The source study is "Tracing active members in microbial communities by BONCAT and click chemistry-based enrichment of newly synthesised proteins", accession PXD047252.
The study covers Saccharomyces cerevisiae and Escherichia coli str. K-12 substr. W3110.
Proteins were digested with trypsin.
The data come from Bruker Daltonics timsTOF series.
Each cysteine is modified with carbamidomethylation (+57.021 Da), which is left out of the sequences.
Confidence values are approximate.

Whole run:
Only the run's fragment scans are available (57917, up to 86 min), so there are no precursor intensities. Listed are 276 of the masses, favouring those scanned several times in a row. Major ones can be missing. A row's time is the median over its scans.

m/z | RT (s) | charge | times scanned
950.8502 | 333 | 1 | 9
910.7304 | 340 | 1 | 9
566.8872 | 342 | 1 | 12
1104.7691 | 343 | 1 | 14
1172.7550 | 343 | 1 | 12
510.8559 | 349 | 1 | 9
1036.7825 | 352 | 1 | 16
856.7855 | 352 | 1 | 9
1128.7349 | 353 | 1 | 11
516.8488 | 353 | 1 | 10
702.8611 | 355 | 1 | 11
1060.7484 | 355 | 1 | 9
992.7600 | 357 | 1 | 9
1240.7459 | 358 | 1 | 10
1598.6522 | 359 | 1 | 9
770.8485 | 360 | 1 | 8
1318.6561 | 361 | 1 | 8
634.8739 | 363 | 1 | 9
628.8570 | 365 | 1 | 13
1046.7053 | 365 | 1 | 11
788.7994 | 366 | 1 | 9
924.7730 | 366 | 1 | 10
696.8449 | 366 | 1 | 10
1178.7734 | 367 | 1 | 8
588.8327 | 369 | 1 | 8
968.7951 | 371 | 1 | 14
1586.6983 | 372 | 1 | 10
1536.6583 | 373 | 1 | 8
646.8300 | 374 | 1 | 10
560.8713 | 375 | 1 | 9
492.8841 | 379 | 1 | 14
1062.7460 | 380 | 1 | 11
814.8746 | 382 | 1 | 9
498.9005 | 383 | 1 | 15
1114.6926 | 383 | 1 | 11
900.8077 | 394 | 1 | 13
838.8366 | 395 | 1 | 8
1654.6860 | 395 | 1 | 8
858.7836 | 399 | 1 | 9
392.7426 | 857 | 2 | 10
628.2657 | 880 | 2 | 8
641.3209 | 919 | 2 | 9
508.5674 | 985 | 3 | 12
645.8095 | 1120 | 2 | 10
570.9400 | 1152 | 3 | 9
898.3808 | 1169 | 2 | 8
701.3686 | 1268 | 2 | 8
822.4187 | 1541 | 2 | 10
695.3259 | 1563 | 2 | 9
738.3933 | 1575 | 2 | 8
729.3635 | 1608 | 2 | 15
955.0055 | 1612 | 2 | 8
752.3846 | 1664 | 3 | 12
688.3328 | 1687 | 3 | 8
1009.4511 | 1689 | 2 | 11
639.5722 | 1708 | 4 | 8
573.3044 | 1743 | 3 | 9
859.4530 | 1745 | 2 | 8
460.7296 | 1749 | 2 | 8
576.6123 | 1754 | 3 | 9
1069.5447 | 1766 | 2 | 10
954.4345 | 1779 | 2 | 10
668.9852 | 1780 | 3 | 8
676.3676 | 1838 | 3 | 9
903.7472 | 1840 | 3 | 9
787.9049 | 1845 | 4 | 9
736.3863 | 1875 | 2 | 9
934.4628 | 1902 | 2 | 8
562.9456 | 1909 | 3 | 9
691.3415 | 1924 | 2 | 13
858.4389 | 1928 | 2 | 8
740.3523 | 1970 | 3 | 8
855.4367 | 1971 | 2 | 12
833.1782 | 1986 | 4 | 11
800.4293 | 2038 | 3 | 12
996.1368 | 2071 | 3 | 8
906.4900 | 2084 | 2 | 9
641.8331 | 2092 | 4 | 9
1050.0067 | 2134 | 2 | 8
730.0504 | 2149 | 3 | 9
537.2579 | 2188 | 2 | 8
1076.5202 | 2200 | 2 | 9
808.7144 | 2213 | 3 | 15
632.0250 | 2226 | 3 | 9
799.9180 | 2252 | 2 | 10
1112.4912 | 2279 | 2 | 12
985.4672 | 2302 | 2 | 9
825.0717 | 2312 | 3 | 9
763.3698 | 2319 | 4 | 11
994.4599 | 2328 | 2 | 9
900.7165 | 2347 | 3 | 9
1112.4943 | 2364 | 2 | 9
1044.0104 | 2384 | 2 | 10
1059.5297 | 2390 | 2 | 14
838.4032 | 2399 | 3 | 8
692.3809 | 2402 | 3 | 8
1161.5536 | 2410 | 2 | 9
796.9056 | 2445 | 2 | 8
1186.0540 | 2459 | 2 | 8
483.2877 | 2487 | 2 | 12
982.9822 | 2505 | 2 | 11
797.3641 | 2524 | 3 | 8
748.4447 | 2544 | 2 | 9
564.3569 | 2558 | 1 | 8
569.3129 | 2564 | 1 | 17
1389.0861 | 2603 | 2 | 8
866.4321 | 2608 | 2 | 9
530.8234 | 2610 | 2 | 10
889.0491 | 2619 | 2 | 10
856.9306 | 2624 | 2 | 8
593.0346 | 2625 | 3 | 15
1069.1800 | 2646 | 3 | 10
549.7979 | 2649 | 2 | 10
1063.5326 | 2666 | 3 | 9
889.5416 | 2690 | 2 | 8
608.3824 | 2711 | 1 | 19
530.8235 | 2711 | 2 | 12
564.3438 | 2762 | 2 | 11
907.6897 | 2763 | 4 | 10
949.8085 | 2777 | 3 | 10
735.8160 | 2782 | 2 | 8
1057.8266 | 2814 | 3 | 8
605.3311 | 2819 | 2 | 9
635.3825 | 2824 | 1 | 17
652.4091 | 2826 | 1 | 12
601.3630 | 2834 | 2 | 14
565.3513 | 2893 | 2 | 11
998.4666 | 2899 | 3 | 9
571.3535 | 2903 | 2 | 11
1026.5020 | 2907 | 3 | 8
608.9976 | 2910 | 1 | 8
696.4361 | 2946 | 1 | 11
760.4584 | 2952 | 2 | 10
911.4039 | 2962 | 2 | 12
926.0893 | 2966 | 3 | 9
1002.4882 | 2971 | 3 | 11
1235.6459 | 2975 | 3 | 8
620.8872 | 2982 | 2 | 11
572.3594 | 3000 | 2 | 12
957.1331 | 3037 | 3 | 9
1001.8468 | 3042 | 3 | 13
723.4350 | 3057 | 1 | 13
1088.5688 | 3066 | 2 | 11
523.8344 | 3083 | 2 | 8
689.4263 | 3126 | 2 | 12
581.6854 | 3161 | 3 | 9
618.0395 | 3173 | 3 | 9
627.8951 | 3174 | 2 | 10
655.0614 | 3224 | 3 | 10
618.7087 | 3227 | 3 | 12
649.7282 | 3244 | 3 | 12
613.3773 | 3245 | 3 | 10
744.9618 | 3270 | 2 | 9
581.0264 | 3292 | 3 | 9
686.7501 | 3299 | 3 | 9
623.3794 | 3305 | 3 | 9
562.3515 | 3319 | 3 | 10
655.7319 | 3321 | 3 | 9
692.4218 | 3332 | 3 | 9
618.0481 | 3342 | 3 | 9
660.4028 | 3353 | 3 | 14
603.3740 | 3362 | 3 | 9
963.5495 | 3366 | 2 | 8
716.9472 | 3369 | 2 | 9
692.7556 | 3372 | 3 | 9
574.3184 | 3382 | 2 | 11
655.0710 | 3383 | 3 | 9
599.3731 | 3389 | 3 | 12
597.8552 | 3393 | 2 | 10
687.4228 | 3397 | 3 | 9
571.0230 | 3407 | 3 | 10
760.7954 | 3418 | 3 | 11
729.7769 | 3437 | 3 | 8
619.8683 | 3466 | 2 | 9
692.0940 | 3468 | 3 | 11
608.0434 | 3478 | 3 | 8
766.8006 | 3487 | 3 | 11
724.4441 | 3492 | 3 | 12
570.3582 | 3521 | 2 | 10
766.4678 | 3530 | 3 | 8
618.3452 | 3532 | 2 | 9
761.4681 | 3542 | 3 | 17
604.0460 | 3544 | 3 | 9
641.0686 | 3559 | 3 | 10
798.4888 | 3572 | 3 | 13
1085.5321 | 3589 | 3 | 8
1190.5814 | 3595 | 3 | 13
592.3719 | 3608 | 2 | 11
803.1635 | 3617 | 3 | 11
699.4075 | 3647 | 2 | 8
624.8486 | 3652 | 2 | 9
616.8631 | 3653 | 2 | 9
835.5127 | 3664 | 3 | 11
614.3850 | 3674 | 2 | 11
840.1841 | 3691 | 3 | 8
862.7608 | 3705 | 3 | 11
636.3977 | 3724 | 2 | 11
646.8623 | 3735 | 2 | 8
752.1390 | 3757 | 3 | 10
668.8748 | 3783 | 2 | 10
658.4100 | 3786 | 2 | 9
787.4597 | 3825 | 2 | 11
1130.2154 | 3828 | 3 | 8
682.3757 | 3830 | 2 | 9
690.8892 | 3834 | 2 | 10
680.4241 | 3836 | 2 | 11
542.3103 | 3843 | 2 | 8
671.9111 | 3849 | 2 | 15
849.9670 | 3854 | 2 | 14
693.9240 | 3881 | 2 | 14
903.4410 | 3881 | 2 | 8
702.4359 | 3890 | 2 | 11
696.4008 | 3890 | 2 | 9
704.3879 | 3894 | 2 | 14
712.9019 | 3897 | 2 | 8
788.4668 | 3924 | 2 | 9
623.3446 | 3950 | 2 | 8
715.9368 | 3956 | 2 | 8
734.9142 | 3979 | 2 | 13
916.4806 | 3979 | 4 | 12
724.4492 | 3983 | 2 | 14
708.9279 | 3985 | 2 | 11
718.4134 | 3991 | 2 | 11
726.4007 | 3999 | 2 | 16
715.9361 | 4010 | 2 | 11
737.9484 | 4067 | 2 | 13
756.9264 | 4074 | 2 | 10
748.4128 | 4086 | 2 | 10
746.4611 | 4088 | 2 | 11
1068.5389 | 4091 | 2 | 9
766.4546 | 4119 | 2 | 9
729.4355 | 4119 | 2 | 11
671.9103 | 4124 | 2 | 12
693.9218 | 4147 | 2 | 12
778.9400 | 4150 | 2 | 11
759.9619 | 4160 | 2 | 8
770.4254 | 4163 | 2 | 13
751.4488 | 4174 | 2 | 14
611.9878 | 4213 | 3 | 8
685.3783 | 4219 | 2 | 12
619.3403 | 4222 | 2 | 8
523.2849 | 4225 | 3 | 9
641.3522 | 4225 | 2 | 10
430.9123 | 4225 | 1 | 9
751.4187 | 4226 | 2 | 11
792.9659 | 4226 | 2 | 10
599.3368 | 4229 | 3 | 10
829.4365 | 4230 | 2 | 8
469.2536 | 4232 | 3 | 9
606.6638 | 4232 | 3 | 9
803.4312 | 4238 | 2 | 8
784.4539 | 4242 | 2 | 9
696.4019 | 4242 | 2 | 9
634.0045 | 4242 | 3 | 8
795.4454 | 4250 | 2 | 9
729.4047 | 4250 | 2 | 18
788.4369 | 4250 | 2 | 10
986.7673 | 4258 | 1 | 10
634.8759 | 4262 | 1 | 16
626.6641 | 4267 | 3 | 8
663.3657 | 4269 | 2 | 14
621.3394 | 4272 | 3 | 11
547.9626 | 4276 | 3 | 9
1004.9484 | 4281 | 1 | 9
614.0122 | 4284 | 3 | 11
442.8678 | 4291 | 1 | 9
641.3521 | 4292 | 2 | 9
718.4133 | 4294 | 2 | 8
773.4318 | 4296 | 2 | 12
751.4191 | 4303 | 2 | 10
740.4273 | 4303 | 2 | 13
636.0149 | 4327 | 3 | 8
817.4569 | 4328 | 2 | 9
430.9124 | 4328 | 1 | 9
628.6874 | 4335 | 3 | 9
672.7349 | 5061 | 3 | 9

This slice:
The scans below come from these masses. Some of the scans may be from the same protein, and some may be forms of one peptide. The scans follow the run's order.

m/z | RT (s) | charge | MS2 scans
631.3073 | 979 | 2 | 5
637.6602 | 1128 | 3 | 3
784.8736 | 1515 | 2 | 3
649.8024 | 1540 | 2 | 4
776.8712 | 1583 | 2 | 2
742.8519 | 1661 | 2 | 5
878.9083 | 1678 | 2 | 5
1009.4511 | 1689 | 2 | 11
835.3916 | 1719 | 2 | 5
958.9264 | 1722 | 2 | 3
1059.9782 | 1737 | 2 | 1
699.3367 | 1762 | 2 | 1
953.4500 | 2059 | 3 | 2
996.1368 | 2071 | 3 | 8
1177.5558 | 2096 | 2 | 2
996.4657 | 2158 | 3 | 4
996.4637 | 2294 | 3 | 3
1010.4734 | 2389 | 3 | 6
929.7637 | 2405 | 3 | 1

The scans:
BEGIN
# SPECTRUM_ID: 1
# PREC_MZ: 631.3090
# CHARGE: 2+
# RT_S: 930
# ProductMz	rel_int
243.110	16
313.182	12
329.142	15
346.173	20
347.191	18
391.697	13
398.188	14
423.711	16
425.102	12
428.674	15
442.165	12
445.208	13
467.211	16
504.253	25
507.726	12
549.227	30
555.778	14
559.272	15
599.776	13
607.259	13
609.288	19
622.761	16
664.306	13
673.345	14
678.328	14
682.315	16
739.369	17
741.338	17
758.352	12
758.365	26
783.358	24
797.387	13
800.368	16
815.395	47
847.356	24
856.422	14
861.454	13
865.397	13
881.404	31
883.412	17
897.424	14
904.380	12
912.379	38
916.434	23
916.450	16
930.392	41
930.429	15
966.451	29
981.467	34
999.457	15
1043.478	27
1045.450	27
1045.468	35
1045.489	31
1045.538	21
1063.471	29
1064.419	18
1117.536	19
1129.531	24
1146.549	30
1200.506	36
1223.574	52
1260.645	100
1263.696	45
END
Labelled peaks: 346.173 = b3, 504.253 = b5, 741.338 = y7-NH3, 758.365 = y7, 797.387 = y8-H2O, 815.395 = y8, 916.434 = y9, 1045.468 = y10-H2O, 1045.489 = b10, 1063.471 = y10, 1129.531 = b11-NH3, 1146.549 = b11
Sequence: VVM[+15.9949]TGPSKDNTP
Match probability: 0.99
Protein: Glyceraldehyde-3-phosphate dehydrogenase A (gapA, P0A9B4)

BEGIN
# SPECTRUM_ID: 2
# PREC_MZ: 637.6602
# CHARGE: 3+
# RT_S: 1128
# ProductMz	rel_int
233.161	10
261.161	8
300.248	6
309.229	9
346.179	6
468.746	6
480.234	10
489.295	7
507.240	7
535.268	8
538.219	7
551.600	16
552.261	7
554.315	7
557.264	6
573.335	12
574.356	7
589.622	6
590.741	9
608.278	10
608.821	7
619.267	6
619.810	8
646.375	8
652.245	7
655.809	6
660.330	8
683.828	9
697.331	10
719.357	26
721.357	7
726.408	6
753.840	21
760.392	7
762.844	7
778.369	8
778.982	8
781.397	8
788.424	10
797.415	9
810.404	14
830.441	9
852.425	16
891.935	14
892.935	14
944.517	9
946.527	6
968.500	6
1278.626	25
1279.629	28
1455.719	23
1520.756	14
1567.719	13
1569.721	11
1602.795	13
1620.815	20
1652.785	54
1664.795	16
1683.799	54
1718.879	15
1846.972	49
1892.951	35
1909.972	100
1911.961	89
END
Labelled peaks: 309.229 = b3-H2O, 573.335 = y5-CH4SO, 719.357 = y13 2+, 721.357 = y6-NH3, 788.424 = y7-CH4SO, 852.425 = y7, 891.935 = y16 2+, 944.517 = b9, 1279.629 = y11, 1567.719 = y14-NH3, 1683.799 = y15, 1718.879 = y16-CH4SO
Sequence: KVVM[+15.9949]TGPSKDNTPM[+15.9949]FVK
Match probability: 0.90
Protein: Glyceraldehyde-3-phosphate dehydrogenase A (gapA, P0A9B4)

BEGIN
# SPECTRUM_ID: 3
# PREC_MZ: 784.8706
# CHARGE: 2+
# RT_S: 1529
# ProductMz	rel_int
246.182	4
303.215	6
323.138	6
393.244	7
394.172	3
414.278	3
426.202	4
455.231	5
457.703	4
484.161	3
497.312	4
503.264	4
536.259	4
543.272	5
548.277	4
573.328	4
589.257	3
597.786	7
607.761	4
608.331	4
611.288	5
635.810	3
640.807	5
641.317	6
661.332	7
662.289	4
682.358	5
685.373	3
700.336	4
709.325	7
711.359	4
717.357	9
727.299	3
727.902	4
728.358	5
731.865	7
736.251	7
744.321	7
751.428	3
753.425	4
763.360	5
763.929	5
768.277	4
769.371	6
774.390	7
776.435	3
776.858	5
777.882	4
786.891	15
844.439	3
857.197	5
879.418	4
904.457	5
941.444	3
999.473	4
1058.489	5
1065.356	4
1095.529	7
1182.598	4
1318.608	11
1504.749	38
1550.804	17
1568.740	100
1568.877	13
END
Labelled peaks: none made
Sequence: unknown

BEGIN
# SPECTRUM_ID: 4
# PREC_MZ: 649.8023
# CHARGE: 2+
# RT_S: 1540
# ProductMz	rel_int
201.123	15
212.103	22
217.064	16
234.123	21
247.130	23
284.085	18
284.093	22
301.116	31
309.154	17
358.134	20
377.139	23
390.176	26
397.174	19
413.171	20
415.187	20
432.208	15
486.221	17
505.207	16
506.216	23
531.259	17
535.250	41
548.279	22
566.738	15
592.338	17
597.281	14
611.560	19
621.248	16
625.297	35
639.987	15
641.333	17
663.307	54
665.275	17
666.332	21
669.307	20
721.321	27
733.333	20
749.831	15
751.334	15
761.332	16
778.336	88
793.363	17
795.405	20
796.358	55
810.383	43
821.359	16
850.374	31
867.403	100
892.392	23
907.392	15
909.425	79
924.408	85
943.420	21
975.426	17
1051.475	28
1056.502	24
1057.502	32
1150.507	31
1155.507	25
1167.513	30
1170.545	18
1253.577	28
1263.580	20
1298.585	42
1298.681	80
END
Labelled peaks: 247.130 = y2, 301.116 = int GQD, 390.176 = b4, 415.187 = y4-NH3, 432.208 = y4, 486.221 = y5-NH3, 505.207 = b5, 796.358 = b7, 850.374 = b8-NH3, 867.403 = b8, 892.392 = y8-NH3, 907.392 = b9-NH3, 909.425 = y8, 924.408 = b9, 1056.502 = y9, 1167.513 = b11, 1170.545 = y10
Sequence: GANFDKYAGQDI
Match probability: 0.99
Protein: Glyceraldehyde-3-phosphate dehydrogenase A (gapA, P0A9B4)

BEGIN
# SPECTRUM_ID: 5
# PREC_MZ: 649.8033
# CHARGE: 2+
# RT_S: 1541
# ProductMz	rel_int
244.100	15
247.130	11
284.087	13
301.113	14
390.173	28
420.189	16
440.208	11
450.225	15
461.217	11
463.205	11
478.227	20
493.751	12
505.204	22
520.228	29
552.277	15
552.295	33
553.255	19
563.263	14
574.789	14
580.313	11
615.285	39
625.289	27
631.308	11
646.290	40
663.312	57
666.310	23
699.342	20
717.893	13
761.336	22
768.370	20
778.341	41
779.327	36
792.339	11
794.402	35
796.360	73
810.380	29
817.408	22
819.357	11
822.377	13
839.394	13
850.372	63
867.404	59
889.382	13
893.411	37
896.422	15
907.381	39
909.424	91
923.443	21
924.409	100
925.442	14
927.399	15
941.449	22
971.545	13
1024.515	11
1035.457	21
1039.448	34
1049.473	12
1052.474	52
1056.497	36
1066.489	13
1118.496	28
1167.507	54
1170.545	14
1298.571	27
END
Same precursor as scan 4 and at about the same time. The peaks in common include scan 4's b7, b8, b9, b11, y2, y8, y9 and y10.
Labelled peaks: 247.130 = y2, 301.113 = int GQD, 390.173 = b4, 420.189 = int YAGQ, 478.227 = int DKYA, 505.204 = b5, 615.285 = b6-H2O, 666.310 = y6, 768.370 = a7, 778.341 = b7-H2O, 779.327 = b7-NH3, 794.402 = y7, 796.360 = b7, 850.372 = b8-NH3, 867.404 = b8, 896.422 = a9, 907.381 = b9-NH3, 909.424 = y8, 924.409 = b9, 1035.457 = b10-NH3, 1052.474 = b10, 1056.497 = y9, 1167.507 = b11, 1170.545 = y10
Sequence: GANFDKYAGQDI
Match probability: 0.99
Protein: Glyceraldehyde-3-phosphate dehydrogenase A (gapA, P0A9B4)

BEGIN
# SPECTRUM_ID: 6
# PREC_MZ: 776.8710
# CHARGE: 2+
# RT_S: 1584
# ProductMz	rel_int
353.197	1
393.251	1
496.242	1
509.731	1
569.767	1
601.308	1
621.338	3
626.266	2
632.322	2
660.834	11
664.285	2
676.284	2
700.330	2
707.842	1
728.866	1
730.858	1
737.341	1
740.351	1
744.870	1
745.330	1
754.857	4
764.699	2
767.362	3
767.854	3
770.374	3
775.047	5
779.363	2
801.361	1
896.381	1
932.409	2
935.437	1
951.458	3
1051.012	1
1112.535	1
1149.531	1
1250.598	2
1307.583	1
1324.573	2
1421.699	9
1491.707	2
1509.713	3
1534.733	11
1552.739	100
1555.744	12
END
Labelled peaks: 393.251 = y3, 621.338 = y5, 632.322 = y11 2+, 660.834 = y12 2+, 932.409 = b9, 951.458 = y8, 1307.583 = b12, 1421.699 = y13, 1552.739 = p
Sequence: MTGPSKDNTPMFVK
Match probability: 0.90
Protein: Glyceraldehyde-3-phosphate dehydrogenase A (gapA, P0A9B4)

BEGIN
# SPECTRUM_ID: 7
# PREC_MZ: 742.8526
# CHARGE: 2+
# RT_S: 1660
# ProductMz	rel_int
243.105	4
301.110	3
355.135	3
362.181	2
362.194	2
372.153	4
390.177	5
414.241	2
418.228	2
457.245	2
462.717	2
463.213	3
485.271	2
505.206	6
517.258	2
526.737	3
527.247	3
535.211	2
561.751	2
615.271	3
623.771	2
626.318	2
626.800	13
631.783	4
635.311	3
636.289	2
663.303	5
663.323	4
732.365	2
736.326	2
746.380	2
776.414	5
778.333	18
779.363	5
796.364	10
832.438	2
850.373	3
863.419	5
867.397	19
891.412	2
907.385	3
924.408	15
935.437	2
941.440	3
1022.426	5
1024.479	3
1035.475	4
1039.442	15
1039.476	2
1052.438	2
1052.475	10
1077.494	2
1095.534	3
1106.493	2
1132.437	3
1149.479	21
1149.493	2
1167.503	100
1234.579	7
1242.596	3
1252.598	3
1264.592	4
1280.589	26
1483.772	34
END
Against scan 5, the neutral mass is about 186.10 Da heavier. The peaks in common include scan 5's b4, b5, b7, b8, b9, b10 and b11. Moved by the same mass: that scan's y8 to 1095.534 (y10 here), y9 to 1242.596 (y11 here).
Labelled peaks: 243.105 = b3, 362.181 = a4, 372.153 = int AGQD, 390.177 = b4, 462.717 = b9 2+, 505.206 = b5, 526.737 = b10 2+, 631.783 = b12-H2O 2+, 796.364 = b7, 850.373 = b8-NH3, 867.397 = b8, 907.385 = b9-NH3, 924.408 = b9, 1024.479 = a10, 1052.475 = b10, 1095.534 = y10, 1149.493 = b11-H2O, 1167.503 = b11, 1242.596 = y11, 1252.598 = a12, 1280.589 = b12
Sequence: GANFDKYAGQDIVS
Match probability: 0.99
Protein: Glyceraldehyde-3-phosphate dehydrogenase A (gapA, P0A9B4)

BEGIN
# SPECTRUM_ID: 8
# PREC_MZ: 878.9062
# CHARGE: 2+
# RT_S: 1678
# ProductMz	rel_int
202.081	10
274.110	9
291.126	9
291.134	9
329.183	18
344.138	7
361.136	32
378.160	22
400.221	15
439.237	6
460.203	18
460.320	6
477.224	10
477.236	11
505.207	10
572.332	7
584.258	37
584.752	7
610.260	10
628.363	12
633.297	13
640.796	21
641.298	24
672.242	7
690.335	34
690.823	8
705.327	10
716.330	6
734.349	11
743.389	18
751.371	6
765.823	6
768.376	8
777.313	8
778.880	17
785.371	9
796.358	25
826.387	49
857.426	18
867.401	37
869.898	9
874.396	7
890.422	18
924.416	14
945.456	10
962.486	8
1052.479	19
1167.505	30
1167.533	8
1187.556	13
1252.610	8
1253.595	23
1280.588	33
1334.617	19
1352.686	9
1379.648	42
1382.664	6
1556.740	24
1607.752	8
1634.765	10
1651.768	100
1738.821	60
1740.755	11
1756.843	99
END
Compared with scan 7, the neutral mass is about 272.11 Da heavier. Shared peaks include scan 7's b5, b7, b8, b9, b10, b11 and b12.
Labelled peaks: 202.081 = int SN, 291.134 = y3, 361.136 = y4-NH3, 378.160 = y4, 460.203 = y5-NH3, 477.236 = y5, 505.207 = b5, 584.258 = b11 2+, 633.297 = b6, 640.796 = b12 2+, 641.298 = b12 2+ isotope, 690.335 = b13 2+, 705.327 = y7, 796.358 = b7, 826.387 = b16 2+, 867.401 = b8, 869.898 = p-H2O 2+, 890.422 = y9, 924.416 = b9, 1052.479 = b10, 1167.505 = b11, 1252.610 = y12, 1280.588 = b12, 1379.648 = b13, 1634.765 = b16-NH3, 1651.768 = b16
Sequence: GANFDKYAGQDIVSNAS
Match probability: 0.99
Protein: Glyceraldehyde-3-phosphate dehydrogenase A (gapA, P0A9B4)

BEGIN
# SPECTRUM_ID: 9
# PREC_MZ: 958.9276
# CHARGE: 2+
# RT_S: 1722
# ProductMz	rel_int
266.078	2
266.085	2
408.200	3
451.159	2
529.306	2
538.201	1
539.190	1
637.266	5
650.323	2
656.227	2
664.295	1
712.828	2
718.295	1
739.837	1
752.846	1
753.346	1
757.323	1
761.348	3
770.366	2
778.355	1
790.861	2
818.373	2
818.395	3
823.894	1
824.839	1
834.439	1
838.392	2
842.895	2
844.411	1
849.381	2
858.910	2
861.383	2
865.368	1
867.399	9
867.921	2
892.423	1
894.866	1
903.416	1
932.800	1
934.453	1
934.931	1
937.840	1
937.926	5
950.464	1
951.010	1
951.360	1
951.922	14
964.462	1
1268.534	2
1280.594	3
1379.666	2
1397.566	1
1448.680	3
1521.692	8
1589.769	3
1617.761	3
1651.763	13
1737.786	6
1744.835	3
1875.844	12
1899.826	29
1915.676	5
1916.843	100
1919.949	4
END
Compared with scan 8, this peptide measures about 160.04 Da heavier. The peaks in common include scan 8's b8, b12, b13 and b16. Moved by the same mass: that scan's y4 to 538.201 (y5 here), y5 to 637.266 (y6 here), y7 to 865.368 (y8 here).
Labelled peaks: 266.078 = y2, 451.159 = y4, 538.201 = y5, 637.266 = y6, 778.355 = b7-H2O, 790.861 = b15 2+, 849.381 = b8-H2O, 861.383 = b17-NH3 2+, 865.368 = y8, 867.399 = b8, 1280.594 = b12, 1379.666 = b13, 1448.680 = b14-H2O, 1651.763 = b16, 1916.843 = p
Sequence: GANFDKYAGQDIVSNASC
Match probability: 0.90
Protein: Glyceraldehyde-3-phosphate dehydrogenase A (gapA, P0A9B4)

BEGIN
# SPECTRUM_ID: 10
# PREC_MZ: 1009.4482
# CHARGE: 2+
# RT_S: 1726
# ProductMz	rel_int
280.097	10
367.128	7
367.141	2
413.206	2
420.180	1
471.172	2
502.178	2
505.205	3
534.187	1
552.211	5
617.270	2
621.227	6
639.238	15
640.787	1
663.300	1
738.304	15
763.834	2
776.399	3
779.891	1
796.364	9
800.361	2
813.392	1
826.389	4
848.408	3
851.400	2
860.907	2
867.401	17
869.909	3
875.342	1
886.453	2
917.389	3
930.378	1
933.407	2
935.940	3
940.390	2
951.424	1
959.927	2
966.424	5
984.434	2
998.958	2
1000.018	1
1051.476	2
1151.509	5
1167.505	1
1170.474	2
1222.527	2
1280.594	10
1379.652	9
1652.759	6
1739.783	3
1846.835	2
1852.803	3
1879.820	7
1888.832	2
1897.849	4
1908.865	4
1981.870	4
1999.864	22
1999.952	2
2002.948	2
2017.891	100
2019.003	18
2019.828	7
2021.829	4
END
Compared with scan 9, the neutral mass is about 101.04 Da heavier. Recurring here: that scan's b8, b12 and b13. Shifted by that mass: scan 9's y2 to 367.128 (y3 here), y4 to 552.211 (y5 here), y5 to 639.238 (y6 here), y6 to 738.304 (y7 here), y8 to 966.424 (y9 here).
Labelled peaks: 280.097 = y2, 367.128 = y3, 505.205 = b5, 552.211 = y5, 621.227 = y6-H2O, 639.238 = y6, 640.787 = b12 2+, 738.304 = y7, 796.364 = b7, 826.389 = b16 2+, 851.400 = y8, 860.907 = b17-H2O 2+, 867.401 = b8, 869.909 = b17 2+, 966.424 = y9, 1151.509 = y11, 1167.505 = b11, 1222.527 = y12, 1280.594 = b12, 1379.652 = b13, 2017.891 = p
Sequence: GANFDKYAGQDIVSNASCT
Match probability: 0.99
Protein: Glyceraldehyde-3-phosphate dehydrogenase A (gapA, P0A9B4)

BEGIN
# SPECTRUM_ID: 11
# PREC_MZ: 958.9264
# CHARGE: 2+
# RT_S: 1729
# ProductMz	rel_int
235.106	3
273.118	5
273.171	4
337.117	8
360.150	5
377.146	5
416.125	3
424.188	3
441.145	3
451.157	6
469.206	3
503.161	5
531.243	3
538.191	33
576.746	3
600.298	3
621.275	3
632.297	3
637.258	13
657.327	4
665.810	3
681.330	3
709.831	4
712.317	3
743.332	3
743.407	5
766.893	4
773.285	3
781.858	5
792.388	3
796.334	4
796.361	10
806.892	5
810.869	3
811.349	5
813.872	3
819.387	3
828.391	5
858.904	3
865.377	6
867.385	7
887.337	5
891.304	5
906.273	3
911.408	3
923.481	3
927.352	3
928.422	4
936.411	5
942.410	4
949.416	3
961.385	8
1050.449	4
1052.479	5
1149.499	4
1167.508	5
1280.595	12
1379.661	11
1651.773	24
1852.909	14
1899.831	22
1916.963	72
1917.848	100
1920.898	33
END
Same precursor as scan 9 and at about the same time. Recurring here: that scan's b8, b12, b13, b16, y4, y5, y6 and y8.
Labelled peaks: 273.118 = int SNA, 337.117 = y3, 360.150 = int SNAS, 377.146 = int NFD, 451.157 = y4, 538.191 = y5, 637.258 = y6, 681.330 = b13-H2O 2+, 781.858 = b15-H2O 2+, 796.361 = b7, 865.377 = y8, 867.385 = b8, 1050.449 = y10, 1052.479 = b10, 1149.499 = b11-H2O, 1167.508 = b11, 1280.595 = b12, 1379.661 = b13, 1651.773 = b16
Sequence: GANFDKYAGQDIVSNASC
Match probability: 0.99
Protein: Glyceraldehyde-3-phosphate dehydrogenase A (gapA, P0A9B4)

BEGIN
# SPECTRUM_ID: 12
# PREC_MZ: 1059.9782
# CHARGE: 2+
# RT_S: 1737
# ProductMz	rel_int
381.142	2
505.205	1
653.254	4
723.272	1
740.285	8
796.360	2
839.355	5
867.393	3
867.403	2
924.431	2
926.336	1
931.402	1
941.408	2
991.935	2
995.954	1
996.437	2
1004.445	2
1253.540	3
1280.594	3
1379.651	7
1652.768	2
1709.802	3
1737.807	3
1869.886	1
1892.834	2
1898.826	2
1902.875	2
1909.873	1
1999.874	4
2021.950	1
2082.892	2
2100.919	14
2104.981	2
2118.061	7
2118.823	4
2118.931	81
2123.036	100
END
Against scan 10, the neutral mass is about 101.06 Da heavier. The peaks in common include that scan's b5, b7, b8, b12 and b13. Moved by the same mass: scan 10's y6 to 740.285 (y7 here), y7 to 839.355 (y8 here).
Labelled peaks: 381.142 = y3, 505.205 = b5, 653.254 = y6, 723.272 = y7-NH3, 740.285 = y7, 796.360 = b7, 839.355 = y8, 867.403 = b8, 924.431 = b9, 941.408 = b18-NH3 2+, 991.935 = b19-NH3 2+, 995.954 = y18 2+, 1280.594 = b12, 1379.651 = b13, 1898.826 = b18, 1999.874 = b19, 2118.931 = p
Sequence: GANFDKYAGQDIVSNASCTT
Match probability: 0.99
Protein: Glyceraldehyde-3-phosphate dehydrogenase A (gapA, P0A9B4)

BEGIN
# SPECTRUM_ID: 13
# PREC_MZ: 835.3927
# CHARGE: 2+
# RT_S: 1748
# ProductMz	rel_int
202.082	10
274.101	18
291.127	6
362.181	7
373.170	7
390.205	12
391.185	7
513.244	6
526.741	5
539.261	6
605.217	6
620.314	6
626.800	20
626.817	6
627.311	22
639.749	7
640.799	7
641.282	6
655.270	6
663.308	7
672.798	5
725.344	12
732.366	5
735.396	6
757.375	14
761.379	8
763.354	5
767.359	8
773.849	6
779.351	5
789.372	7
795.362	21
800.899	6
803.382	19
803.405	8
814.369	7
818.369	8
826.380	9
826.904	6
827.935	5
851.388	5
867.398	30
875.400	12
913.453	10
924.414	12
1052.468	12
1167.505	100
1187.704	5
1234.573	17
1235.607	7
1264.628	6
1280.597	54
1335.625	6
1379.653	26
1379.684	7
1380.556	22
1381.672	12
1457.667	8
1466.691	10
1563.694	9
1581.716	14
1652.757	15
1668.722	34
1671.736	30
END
Compared with scan 8, the neutral mass is about 87.03 Da lighter. The peaks in common include that scan's b8, b9, b10, b11, b12, b12 2+ and b13. Moved by the same mass: scan 8's y4 to 291.127 (y3 here), y5 to 390.205 (y4 here), y9 to 803.382 (y8 here).
Labelled peaks: 202.082 = int SN, 274.101 = y3-NH3, 291.127 = y3, 373.170 = y4-NH3, 390.205 = y4, 526.741 = b10 2+, 640.799 = b12 2+, 725.344 = b14-NH3 2+, 779.351 = b7-NH3, 803.382 = y8, 826.380 = p-H2O 2+, 867.398 = b8, 924.414 = b9, 1052.468 = b10, 1167.505 = b11, 1280.597 = b12, 1379.653 = b13, 1466.691 = b14, 1563.694 = b15-NH3
Sequence: GANFDKYAGQDIVSNA
Match probability: 0.85
Other candidates: other (confidence 0.15)
Protein: Glyceraldehyde-3-phosphate dehydrogenase A (gapA, P0A9B4)

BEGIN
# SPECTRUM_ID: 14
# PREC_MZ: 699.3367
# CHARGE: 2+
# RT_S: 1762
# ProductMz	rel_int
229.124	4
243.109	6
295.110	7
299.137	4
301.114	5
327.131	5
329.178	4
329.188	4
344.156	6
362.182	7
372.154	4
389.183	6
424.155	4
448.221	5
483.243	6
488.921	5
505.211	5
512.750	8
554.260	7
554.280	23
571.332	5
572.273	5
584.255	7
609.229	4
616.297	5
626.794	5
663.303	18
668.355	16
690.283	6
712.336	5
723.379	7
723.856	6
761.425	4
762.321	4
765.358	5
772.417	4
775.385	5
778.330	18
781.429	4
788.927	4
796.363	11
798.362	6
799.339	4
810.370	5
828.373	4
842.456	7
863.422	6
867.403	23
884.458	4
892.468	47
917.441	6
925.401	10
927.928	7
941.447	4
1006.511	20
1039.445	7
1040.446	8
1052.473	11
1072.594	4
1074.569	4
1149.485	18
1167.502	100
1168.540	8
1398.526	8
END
Relative to scan 7, the neutral mass is about 87.03 Da lighter. Recurring here: that scan's b3, b5, b7, b8, b10 and b11.
Labelled peaks: 243.109 = b3, 301.114 = int GQD, 372.154 = int AGQD, 505.211 = b5, 554.260 = int FDKY, 584.255 = b11 2+, 626.794 = y11-NH3 2+, 796.363 = b7, 867.403 = b8, 1052.473 = b10, 1149.485 = b11-H2O, 1167.502 = b11
Sequence: GANFDKYAGQDIV
Match probability: 0.98
Protein: Glyceraldehyde-3-phosphate dehydrogenase A (gapA, P0A9B4)

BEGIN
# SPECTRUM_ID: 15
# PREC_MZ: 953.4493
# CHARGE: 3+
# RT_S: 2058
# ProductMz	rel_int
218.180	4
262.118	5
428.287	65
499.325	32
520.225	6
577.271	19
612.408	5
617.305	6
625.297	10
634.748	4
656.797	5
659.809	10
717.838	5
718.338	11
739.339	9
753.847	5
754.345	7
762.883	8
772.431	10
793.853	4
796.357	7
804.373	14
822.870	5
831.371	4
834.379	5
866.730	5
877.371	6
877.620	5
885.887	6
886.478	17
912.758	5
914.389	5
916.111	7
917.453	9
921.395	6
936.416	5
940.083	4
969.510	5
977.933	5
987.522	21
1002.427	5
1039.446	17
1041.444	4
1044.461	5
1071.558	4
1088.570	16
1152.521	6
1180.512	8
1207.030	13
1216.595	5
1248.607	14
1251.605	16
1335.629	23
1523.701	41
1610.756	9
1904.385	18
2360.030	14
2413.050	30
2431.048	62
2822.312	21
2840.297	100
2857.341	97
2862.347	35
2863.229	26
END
Labelled peaks: 262.118 = b2, 428.287 = y4, 499.325 = y5, 520.225 = b9 2+, 612.408 = y6, 617.305 = b11-H2O 2+, 659.809 = y12-NH3 2+, 717.838 = b13-H2O 2+, 718.338 = b13-NH3 2+, 739.339 = b6, 753.847 = b14-NH3 2+, 754.345 = b14-NH3 2+ isotope, 772.431 = y7, 796.357 = b7, 804.373 = y15 2+, 877.371 = b16-NH3 2+, 885.887 = b16 2+, 886.478 = y8, 936.416 = b17 2+, 969.510 = y9-H2O, 977.933 = b18-H2O 2+, 987.522 = y9, 1039.446 = b9, 1071.558 = y10-NH3, 1088.570 = y10, 1152.521 = b10, 1180.512 = b21 2+, 1207.030 = b22-H2O 2+, 1248.607 = y11, 1251.605 = b11, 1335.629 = y12, 1523.701 = b14, 1610.756 = b15, 2360.030 = b21, 2413.050 = b22-H2O, 2431.048 = b22
Sequence: NFDKYAGQDIVSNASCTTNCLAPLAK
Match probability: 0.99
Protein: Glyceraldehyde-3-phosphate dehydrogenase A (gapA, P0A9B4)

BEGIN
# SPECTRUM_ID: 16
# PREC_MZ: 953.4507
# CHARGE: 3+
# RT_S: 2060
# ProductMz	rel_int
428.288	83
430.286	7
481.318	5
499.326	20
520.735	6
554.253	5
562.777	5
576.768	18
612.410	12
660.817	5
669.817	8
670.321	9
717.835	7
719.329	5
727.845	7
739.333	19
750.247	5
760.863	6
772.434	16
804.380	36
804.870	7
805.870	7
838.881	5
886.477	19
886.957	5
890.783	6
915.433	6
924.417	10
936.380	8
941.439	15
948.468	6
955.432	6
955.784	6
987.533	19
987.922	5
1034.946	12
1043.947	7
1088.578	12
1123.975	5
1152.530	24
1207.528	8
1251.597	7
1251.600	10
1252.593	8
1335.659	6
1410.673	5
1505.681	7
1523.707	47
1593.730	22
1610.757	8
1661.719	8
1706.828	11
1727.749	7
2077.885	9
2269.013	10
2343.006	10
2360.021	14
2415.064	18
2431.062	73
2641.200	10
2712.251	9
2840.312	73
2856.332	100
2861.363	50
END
Same precursor as scan 15 and at about the same time. The peaks in common include scan 15's y4, y5, y6, y7, y8, y9, y10 and y15 2+.
Labelled peaks: 428.288 = y4, 499.326 = y5, 576.768 = b10 2+, 612.410 = y6, 660.817 = b12-H2O 2+, 669.817 = b12 2+, 670.321 = b12 2+ isotope, 717.835 = b13-H2O 2+, 739.333 = b6, 760.863 = y14 2+, 772.434 = y7, 804.380 = y15 2+, 805.870 = b15 2+, 886.477 = y8, 915.433 = y25 3+, 924.417 = b8, 987.533 = y9, 1034.946 = b19-H2O 2+, 1043.947 = b19 2+, 1088.578 = y10, 1123.975 = b20 2+, 1152.530 = b10, 1207.528 = b22-NH3 2+, 1251.600 = b11, 1252.593 = b11 isotope, 1335.659 = y12, 1505.681 = b14-H2O, 1523.707 = b14, 1593.730 = b15-NH3, 1610.757 = b15, 1706.828 = y16, 2343.006 = b21-NH3, 2360.021 = b21, 2431.062 = b22, 2641.200 = b24, 2712.251 = b25
Sequence: NFDKYAGQDIVSNASCTTNCLAPLAK
Match probability: 0.99
Protein: Glyceraldehyde-3-phosphate dehydrogenase A (gapA, P0A9B4)

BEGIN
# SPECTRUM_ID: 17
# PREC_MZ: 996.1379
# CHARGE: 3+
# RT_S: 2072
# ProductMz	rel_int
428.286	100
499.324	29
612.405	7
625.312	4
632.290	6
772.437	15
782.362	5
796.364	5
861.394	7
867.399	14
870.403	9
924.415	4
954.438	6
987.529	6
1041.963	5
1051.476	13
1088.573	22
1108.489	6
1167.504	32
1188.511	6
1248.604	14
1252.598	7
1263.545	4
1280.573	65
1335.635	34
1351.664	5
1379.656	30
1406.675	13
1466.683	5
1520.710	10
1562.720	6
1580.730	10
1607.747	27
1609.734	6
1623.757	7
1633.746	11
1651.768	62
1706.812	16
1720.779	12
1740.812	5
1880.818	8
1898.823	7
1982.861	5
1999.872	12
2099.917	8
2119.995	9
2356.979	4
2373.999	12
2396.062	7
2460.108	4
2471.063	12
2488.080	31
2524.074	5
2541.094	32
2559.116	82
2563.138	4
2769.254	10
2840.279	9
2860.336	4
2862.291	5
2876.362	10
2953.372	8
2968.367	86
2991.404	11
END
Compared with scan 16, the neutral mass is about 128.06 Da heavier. Recurring here: scan 16's y4, y5, y6, y7, y9, y10, y12 and y16. Shifted by that mass: that scan's b6 to 867.399 (b8 here), b11 to 1379.656 (b13 here), b14 to 1651.768 (b16 here), b21 to 2488.080 (b23 here), b22 to 2559.116 (b24 here).
Labelled peaks: 428.286 = y4, 499.324 = y5, 612.405 = y6, 632.290 = b12-NH3 2+, 772.437 = y7, 782.362 = b15-NH3 2+, 796.364 = b7, 861.394 = b17-NH3 2+, 867.399 = b8, 924.415 = b9, 987.529 = y9, 1041.963 = b20-H2O 2+, 1088.573 = y10, 1167.504 = b11, 1248.604 = y11, 1335.635 = y12, 1351.664 = a13, 1379.656 = b13, 1406.675 = y13, 1466.683 = b14, 1520.710 = y14, 1562.720 = b15-H2O, 1580.730 = b15, 1607.747 = y15, 1633.746 = b16-H2O, 1651.768 = b16, 1706.812 = y16, 1720.779 = b17-H2O, 1880.818 = b18-H2O, 1898.823 = b18, 1982.861 = b19-NH3, 1999.872 = b19, 2119.995 = y20, 2356.979 = b22-H2O, 2471.063 = b23-NH3, 2488.080 = b23, 2541.094 = b24-H2O, 2559.116 = b24, 2769.254 = b26, 2840.279 = b27
Sequence: GANFDKYAGQDIVSNASCTTNCLAPLAK
Match probability: 0.99
Protein: Glyceraldehyde-3-phosphate dehydrogenase A (gapA, P0A9B4)

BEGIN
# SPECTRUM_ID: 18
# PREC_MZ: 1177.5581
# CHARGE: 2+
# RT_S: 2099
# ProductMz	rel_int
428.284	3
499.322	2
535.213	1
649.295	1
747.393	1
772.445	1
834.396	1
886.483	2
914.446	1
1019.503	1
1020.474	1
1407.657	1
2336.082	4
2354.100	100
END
Relative to scan 15, this peptide measures about 504.22 Da lighter. Recurring here: scan 15's y4, y5, y7 and y8. Moved by the same mass: that scan's b9 to 535.213 (b5 here).
Labelled peaks: 428.284 = y4, 499.322 = y5, 535.213 = b5, 772.445 = y7, 834.396 = b8, 886.483 = y8, 2354.100 = p
Sequence: YAGQDIVSNASCTTNCLAPLAK
Match probability: 0.90
Protein: Glyceraldehyde-3-phosphate dehydrogenase A (gapA, P0A9B4)

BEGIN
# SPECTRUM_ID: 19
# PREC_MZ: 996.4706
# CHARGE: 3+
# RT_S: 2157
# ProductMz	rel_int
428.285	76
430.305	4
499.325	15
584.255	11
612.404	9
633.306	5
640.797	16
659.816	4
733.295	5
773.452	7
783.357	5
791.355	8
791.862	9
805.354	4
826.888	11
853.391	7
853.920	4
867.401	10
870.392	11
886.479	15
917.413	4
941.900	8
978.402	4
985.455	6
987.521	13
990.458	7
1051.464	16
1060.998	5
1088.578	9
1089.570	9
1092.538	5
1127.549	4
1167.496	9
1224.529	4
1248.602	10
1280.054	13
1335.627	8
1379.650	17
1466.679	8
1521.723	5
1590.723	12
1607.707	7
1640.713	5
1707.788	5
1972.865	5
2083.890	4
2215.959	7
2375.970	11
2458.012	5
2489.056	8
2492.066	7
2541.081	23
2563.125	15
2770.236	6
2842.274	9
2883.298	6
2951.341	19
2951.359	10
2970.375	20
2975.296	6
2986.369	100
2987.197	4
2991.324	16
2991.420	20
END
Against scan 17, the neutral mass is about 1.00 Da heavier. Recurring here: that scan's b14, y4, y5, y6, y9, y10, y11 and y12. Moved by the same mass: that scan's b23 to 2489.056, b26 to 2770.236, y14 to 1521.723, y16 to 1707.788.
Labelled peaks: 428.285 = y4, 499.325 = y5, 584.255 = b11 2+, 612.404 = y6, 633.306 = b6, 640.797 = b12 2+, 659.816 = y12-NH3 2+, 791.355 = b15 2+, 791.862 = b15 2+ isotope, 826.888 = b16 2+, 867.401 = b8, 870.392 = b17 2+, 886.479 = y8, 941.900 = b18-NH3 2+, 987.521 = y9, 990.458 = p-H2O 3+, 1051.464 = b20 2+, 1060.998 = y20 2+, 1088.578 = y10, 1167.496 = b11, 1248.602 = y11, 1335.627 = y12, 1379.650 = b13, 1466.679 = b14, 1521.723 = y14, 1590.723 = y15-H2O, 1707.788 = y16, 2083.890 = b20-H2O, 2215.959 = b21, 2375.970 = b22, 2489.056 = b23, 2770.236 = b26, 2842.274 = y26-NH3
Sequence: GANFDKYAGQDIVSN[+0.9840]ASCTTNCLAPLAK
Match probability: 0.98
Protein: Glyceraldehyde-3-phosphate dehydrogenase A (gapA, P0A9B4)

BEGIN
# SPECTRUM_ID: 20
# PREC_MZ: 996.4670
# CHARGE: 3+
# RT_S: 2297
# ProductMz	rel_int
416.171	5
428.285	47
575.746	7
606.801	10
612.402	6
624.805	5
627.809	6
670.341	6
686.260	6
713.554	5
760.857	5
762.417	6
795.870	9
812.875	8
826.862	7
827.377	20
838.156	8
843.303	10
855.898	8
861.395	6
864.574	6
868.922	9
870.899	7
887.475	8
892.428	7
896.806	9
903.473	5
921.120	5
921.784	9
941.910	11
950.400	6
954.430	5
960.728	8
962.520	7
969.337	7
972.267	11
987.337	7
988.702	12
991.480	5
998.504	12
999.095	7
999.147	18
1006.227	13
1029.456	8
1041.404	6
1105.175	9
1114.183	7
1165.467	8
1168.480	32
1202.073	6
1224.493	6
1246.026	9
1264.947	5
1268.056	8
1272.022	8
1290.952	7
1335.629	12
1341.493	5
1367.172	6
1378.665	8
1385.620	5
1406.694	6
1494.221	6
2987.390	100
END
The same precursor as scan 19, but 2 min later. A modification may sit on another residue here, which would move the fragments between the two sites. Recurring here: scan 19's y4, y6 and y12.
Labelled peaks: 428.285 = y4, 575.746 = b11-H2O 2+, 612.402 = y6, 624.805 = y11 2+, 760.857 = y14 2+, 795.870 = y15-NH3 2+, 826.862 = b16 2+, 861.395 = b17-H2O 2+, 941.910 = b18-NH3 2+, 950.400 = b18 2+, 1168.480 = b11, 1272.022 = b24-NH3 2+, 1335.629 = y12, 1385.620 = b26 2+, 1406.694 = y13
Sequence: GAN[+0.9840]FDKYAGQDIVSNASCTTNCLAPLAK
Match probability: 0.65
Other candidates: GANFDKYAGQ[+0.9840]DIVSNASCTTNCLAPLAK (confidence 0.15); other (confidence 0.20)
These differ only in where the modification sits.
Protein: Glyceraldehyde-3-phosphate dehydrogenase A (gapA, P0A9B4), if the peptide is right

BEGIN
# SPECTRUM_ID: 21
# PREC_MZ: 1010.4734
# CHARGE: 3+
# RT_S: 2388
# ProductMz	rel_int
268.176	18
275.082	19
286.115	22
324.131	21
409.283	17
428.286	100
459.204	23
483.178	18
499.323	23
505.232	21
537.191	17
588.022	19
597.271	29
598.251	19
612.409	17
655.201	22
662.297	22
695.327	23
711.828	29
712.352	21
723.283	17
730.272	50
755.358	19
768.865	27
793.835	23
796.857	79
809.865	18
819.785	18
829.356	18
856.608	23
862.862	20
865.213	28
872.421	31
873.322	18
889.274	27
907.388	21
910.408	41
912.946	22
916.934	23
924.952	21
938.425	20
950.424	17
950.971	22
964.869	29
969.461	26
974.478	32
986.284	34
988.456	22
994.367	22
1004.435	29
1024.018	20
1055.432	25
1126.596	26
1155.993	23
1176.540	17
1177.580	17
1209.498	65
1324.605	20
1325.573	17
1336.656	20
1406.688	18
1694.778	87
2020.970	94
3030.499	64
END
Labelled peaks: 286.115 = b3, 428.286 = y4, 459.204 = int NCLA, 499.323 = y5, 612.409 = y6, 662.297 = b12 2+, 695.327 = y13-NH3 2+, 711.828 = b13 2+, 755.358 = b14 2+, 910.408 = b8, 1177.580 = y22 2+, 1209.498 = b22 2+, 1406.688 = y13, 1694.778 = b16
Sequence: [+43.0058]-GANFDKYAGQDIVSNASCTTNCLAPLAK
Match probability: 0.35
Other candidates: other (confidence 0.65)
Protein: Glyceraldehyde-3-phosphate dehydrogenase A (gapA, P0A9B4), if the peptide is right

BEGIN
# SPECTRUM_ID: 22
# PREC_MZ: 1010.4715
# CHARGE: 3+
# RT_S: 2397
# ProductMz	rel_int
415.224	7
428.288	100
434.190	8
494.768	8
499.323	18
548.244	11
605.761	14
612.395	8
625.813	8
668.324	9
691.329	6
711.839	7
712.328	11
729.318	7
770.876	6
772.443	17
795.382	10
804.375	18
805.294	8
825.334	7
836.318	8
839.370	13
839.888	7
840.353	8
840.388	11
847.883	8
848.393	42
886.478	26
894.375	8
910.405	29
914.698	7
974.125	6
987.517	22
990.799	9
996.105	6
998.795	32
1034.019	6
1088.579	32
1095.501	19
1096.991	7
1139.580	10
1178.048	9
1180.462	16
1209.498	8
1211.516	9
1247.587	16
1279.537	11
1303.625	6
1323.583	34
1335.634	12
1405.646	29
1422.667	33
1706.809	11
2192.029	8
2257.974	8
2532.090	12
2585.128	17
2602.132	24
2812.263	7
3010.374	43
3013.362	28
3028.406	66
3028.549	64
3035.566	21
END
Against scan 17, the neutral mass is about 43.00 Da heavier. The peaks in common include scan 17's y4, y5, y7, y9, y10, y12 and y16. Shifted by that mass: that scan's b7 to 839.370, b8 to 910.405, b13 to 1422.667, b24 to 2602.132, b26 to 2812.263.
Labelled peaks: 428.288 = y4, 499.323 = y5, 548.244 = b10 2+, 605.761 = b11 2+, 668.324 = y12 2+, 711.839 = b13 2+, 772.443 = y7, 795.382 = y15-H2O 2+, 804.375 = y15 2+, 839.370 = b7, 847.883 = b16 2+, 886.478 = y8, 910.405 = b8, 987.517 = y9, 1088.579 = y10, 1095.501 = b10, 1209.498 = b22 2+, 1323.583 = b12, 1335.634 = y12, 1405.646 = b13-NH3, 1422.667 = b13, 1706.809 = y16, 2257.974 = b21, 2585.128 = b24-NH3, 2602.132 = b24, 2812.263 = b26
Sequence: [+43.0058]-GANFDKYAGQDIVSNASCTTNCLAPLAK
Match probability: 0.85
Other candidates: other (confidence 0.15)
Protein: Glyceraldehyde-3-phosphate dehydrogenase A (gapA, P0A9B4)

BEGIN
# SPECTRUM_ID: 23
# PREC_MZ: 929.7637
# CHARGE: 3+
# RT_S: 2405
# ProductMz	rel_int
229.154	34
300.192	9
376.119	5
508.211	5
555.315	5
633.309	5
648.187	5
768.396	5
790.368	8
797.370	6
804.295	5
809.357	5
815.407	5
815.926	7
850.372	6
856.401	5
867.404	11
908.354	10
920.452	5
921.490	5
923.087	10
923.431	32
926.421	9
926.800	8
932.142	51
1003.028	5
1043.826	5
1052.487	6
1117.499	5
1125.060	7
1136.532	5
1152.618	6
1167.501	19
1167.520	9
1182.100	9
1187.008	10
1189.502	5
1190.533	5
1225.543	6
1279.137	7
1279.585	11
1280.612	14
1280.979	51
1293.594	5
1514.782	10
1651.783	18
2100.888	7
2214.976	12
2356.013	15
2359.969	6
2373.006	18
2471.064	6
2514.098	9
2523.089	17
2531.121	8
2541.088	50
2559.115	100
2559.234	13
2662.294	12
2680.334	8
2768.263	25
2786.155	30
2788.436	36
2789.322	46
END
Against scan 17, this peptide measures about 199.12 Da lighter. Recurring here: that scan's b8, b11, b16 and b24.
Labelled peaks: 229.154 = y2, 300.192 = y3, 633.309 = b6, 850.372 = b8-NH3, 867.404 = b8, 1052.487 = b10, 1167.501 = b11, 1190.533 = y11-NH3, 1280.612 = b12, 1651.783 = b16, 2100.888 = b20, 2214.976 = b21, 2471.064 = b23-NH3, 2531.121 = a24, 2541.088 = b24-H2O, 2559.115 = b24
Sequence: GANFDKYAGQDIVSNASCTTNCLAPL
Match probability: 0.90
Protein: Glyceraldehyde-3-phosphate dehydrogenase A (gapA, P0A9B4)

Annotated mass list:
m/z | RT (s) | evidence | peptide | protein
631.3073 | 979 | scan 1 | VVM[+15.9949]TGPSKDNTP | gapA
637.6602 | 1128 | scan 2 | KVVM[+15.9949]TGPSKDNTPM[+15.9949]FVK | gapA
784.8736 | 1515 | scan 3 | unlabelled | -
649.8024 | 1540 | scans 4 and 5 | GANFDKYAGQDI | gapA
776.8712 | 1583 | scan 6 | MTGPSKDNTPMFVK | gapA
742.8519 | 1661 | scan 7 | GANFDKYAGQDIVS | gapA
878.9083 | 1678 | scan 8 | GANFDKYAGQDIVSNAS | gapA
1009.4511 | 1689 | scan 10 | GANFDKYAGQDIVSNASCT | gapA
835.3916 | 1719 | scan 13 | GANFDKYAGQDIVSNA | gapA
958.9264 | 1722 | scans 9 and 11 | GANFDKYAGQDIVSNASC | gapA
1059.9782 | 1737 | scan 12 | GANFDKYAGQDIVSNASCTT | gapA
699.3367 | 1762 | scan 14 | GANFDKYAGQDIV | gapA
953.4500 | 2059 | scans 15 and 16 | NFDKYAGQDIVSNASCTTNCLAPLAK | gapA
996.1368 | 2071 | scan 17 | GANFDKYAGQDIVSNASCTTNCLAPLAK | gapA
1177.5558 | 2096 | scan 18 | YAGQDIVSNASCTTNCLAPLAK | gapA
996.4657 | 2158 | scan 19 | GANFDKYAGQDIVSN[+0.9840]ASCTTNCLAPLAK | gapA
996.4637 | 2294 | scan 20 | GAN[+0.9840]FDKYAGQDIVSNASCTTNCLAPLAK (uncertain) | gapA, if the peptide is right
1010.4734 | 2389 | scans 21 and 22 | [+43.0058]-GANFDKYAGQDIVSNASCTTNCLAPLAK | gapA
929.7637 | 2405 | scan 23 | GANFDKYAGQDIVSNASCTTNCLAPL | gapA

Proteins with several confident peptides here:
- Scans 1, 2, 4, 5, 6, 7, 8, 9, 10, 11, 12, 13, 14, 15, 16, 17, 18, 19, 22 and 23: 15 peptides of Glyceraldehyde-3-phosphate dehydrogenase A (gapA, P0A9B4). These scans cover residues 116-160 of its 331 residues. Scans 20 and 21 may belong here too.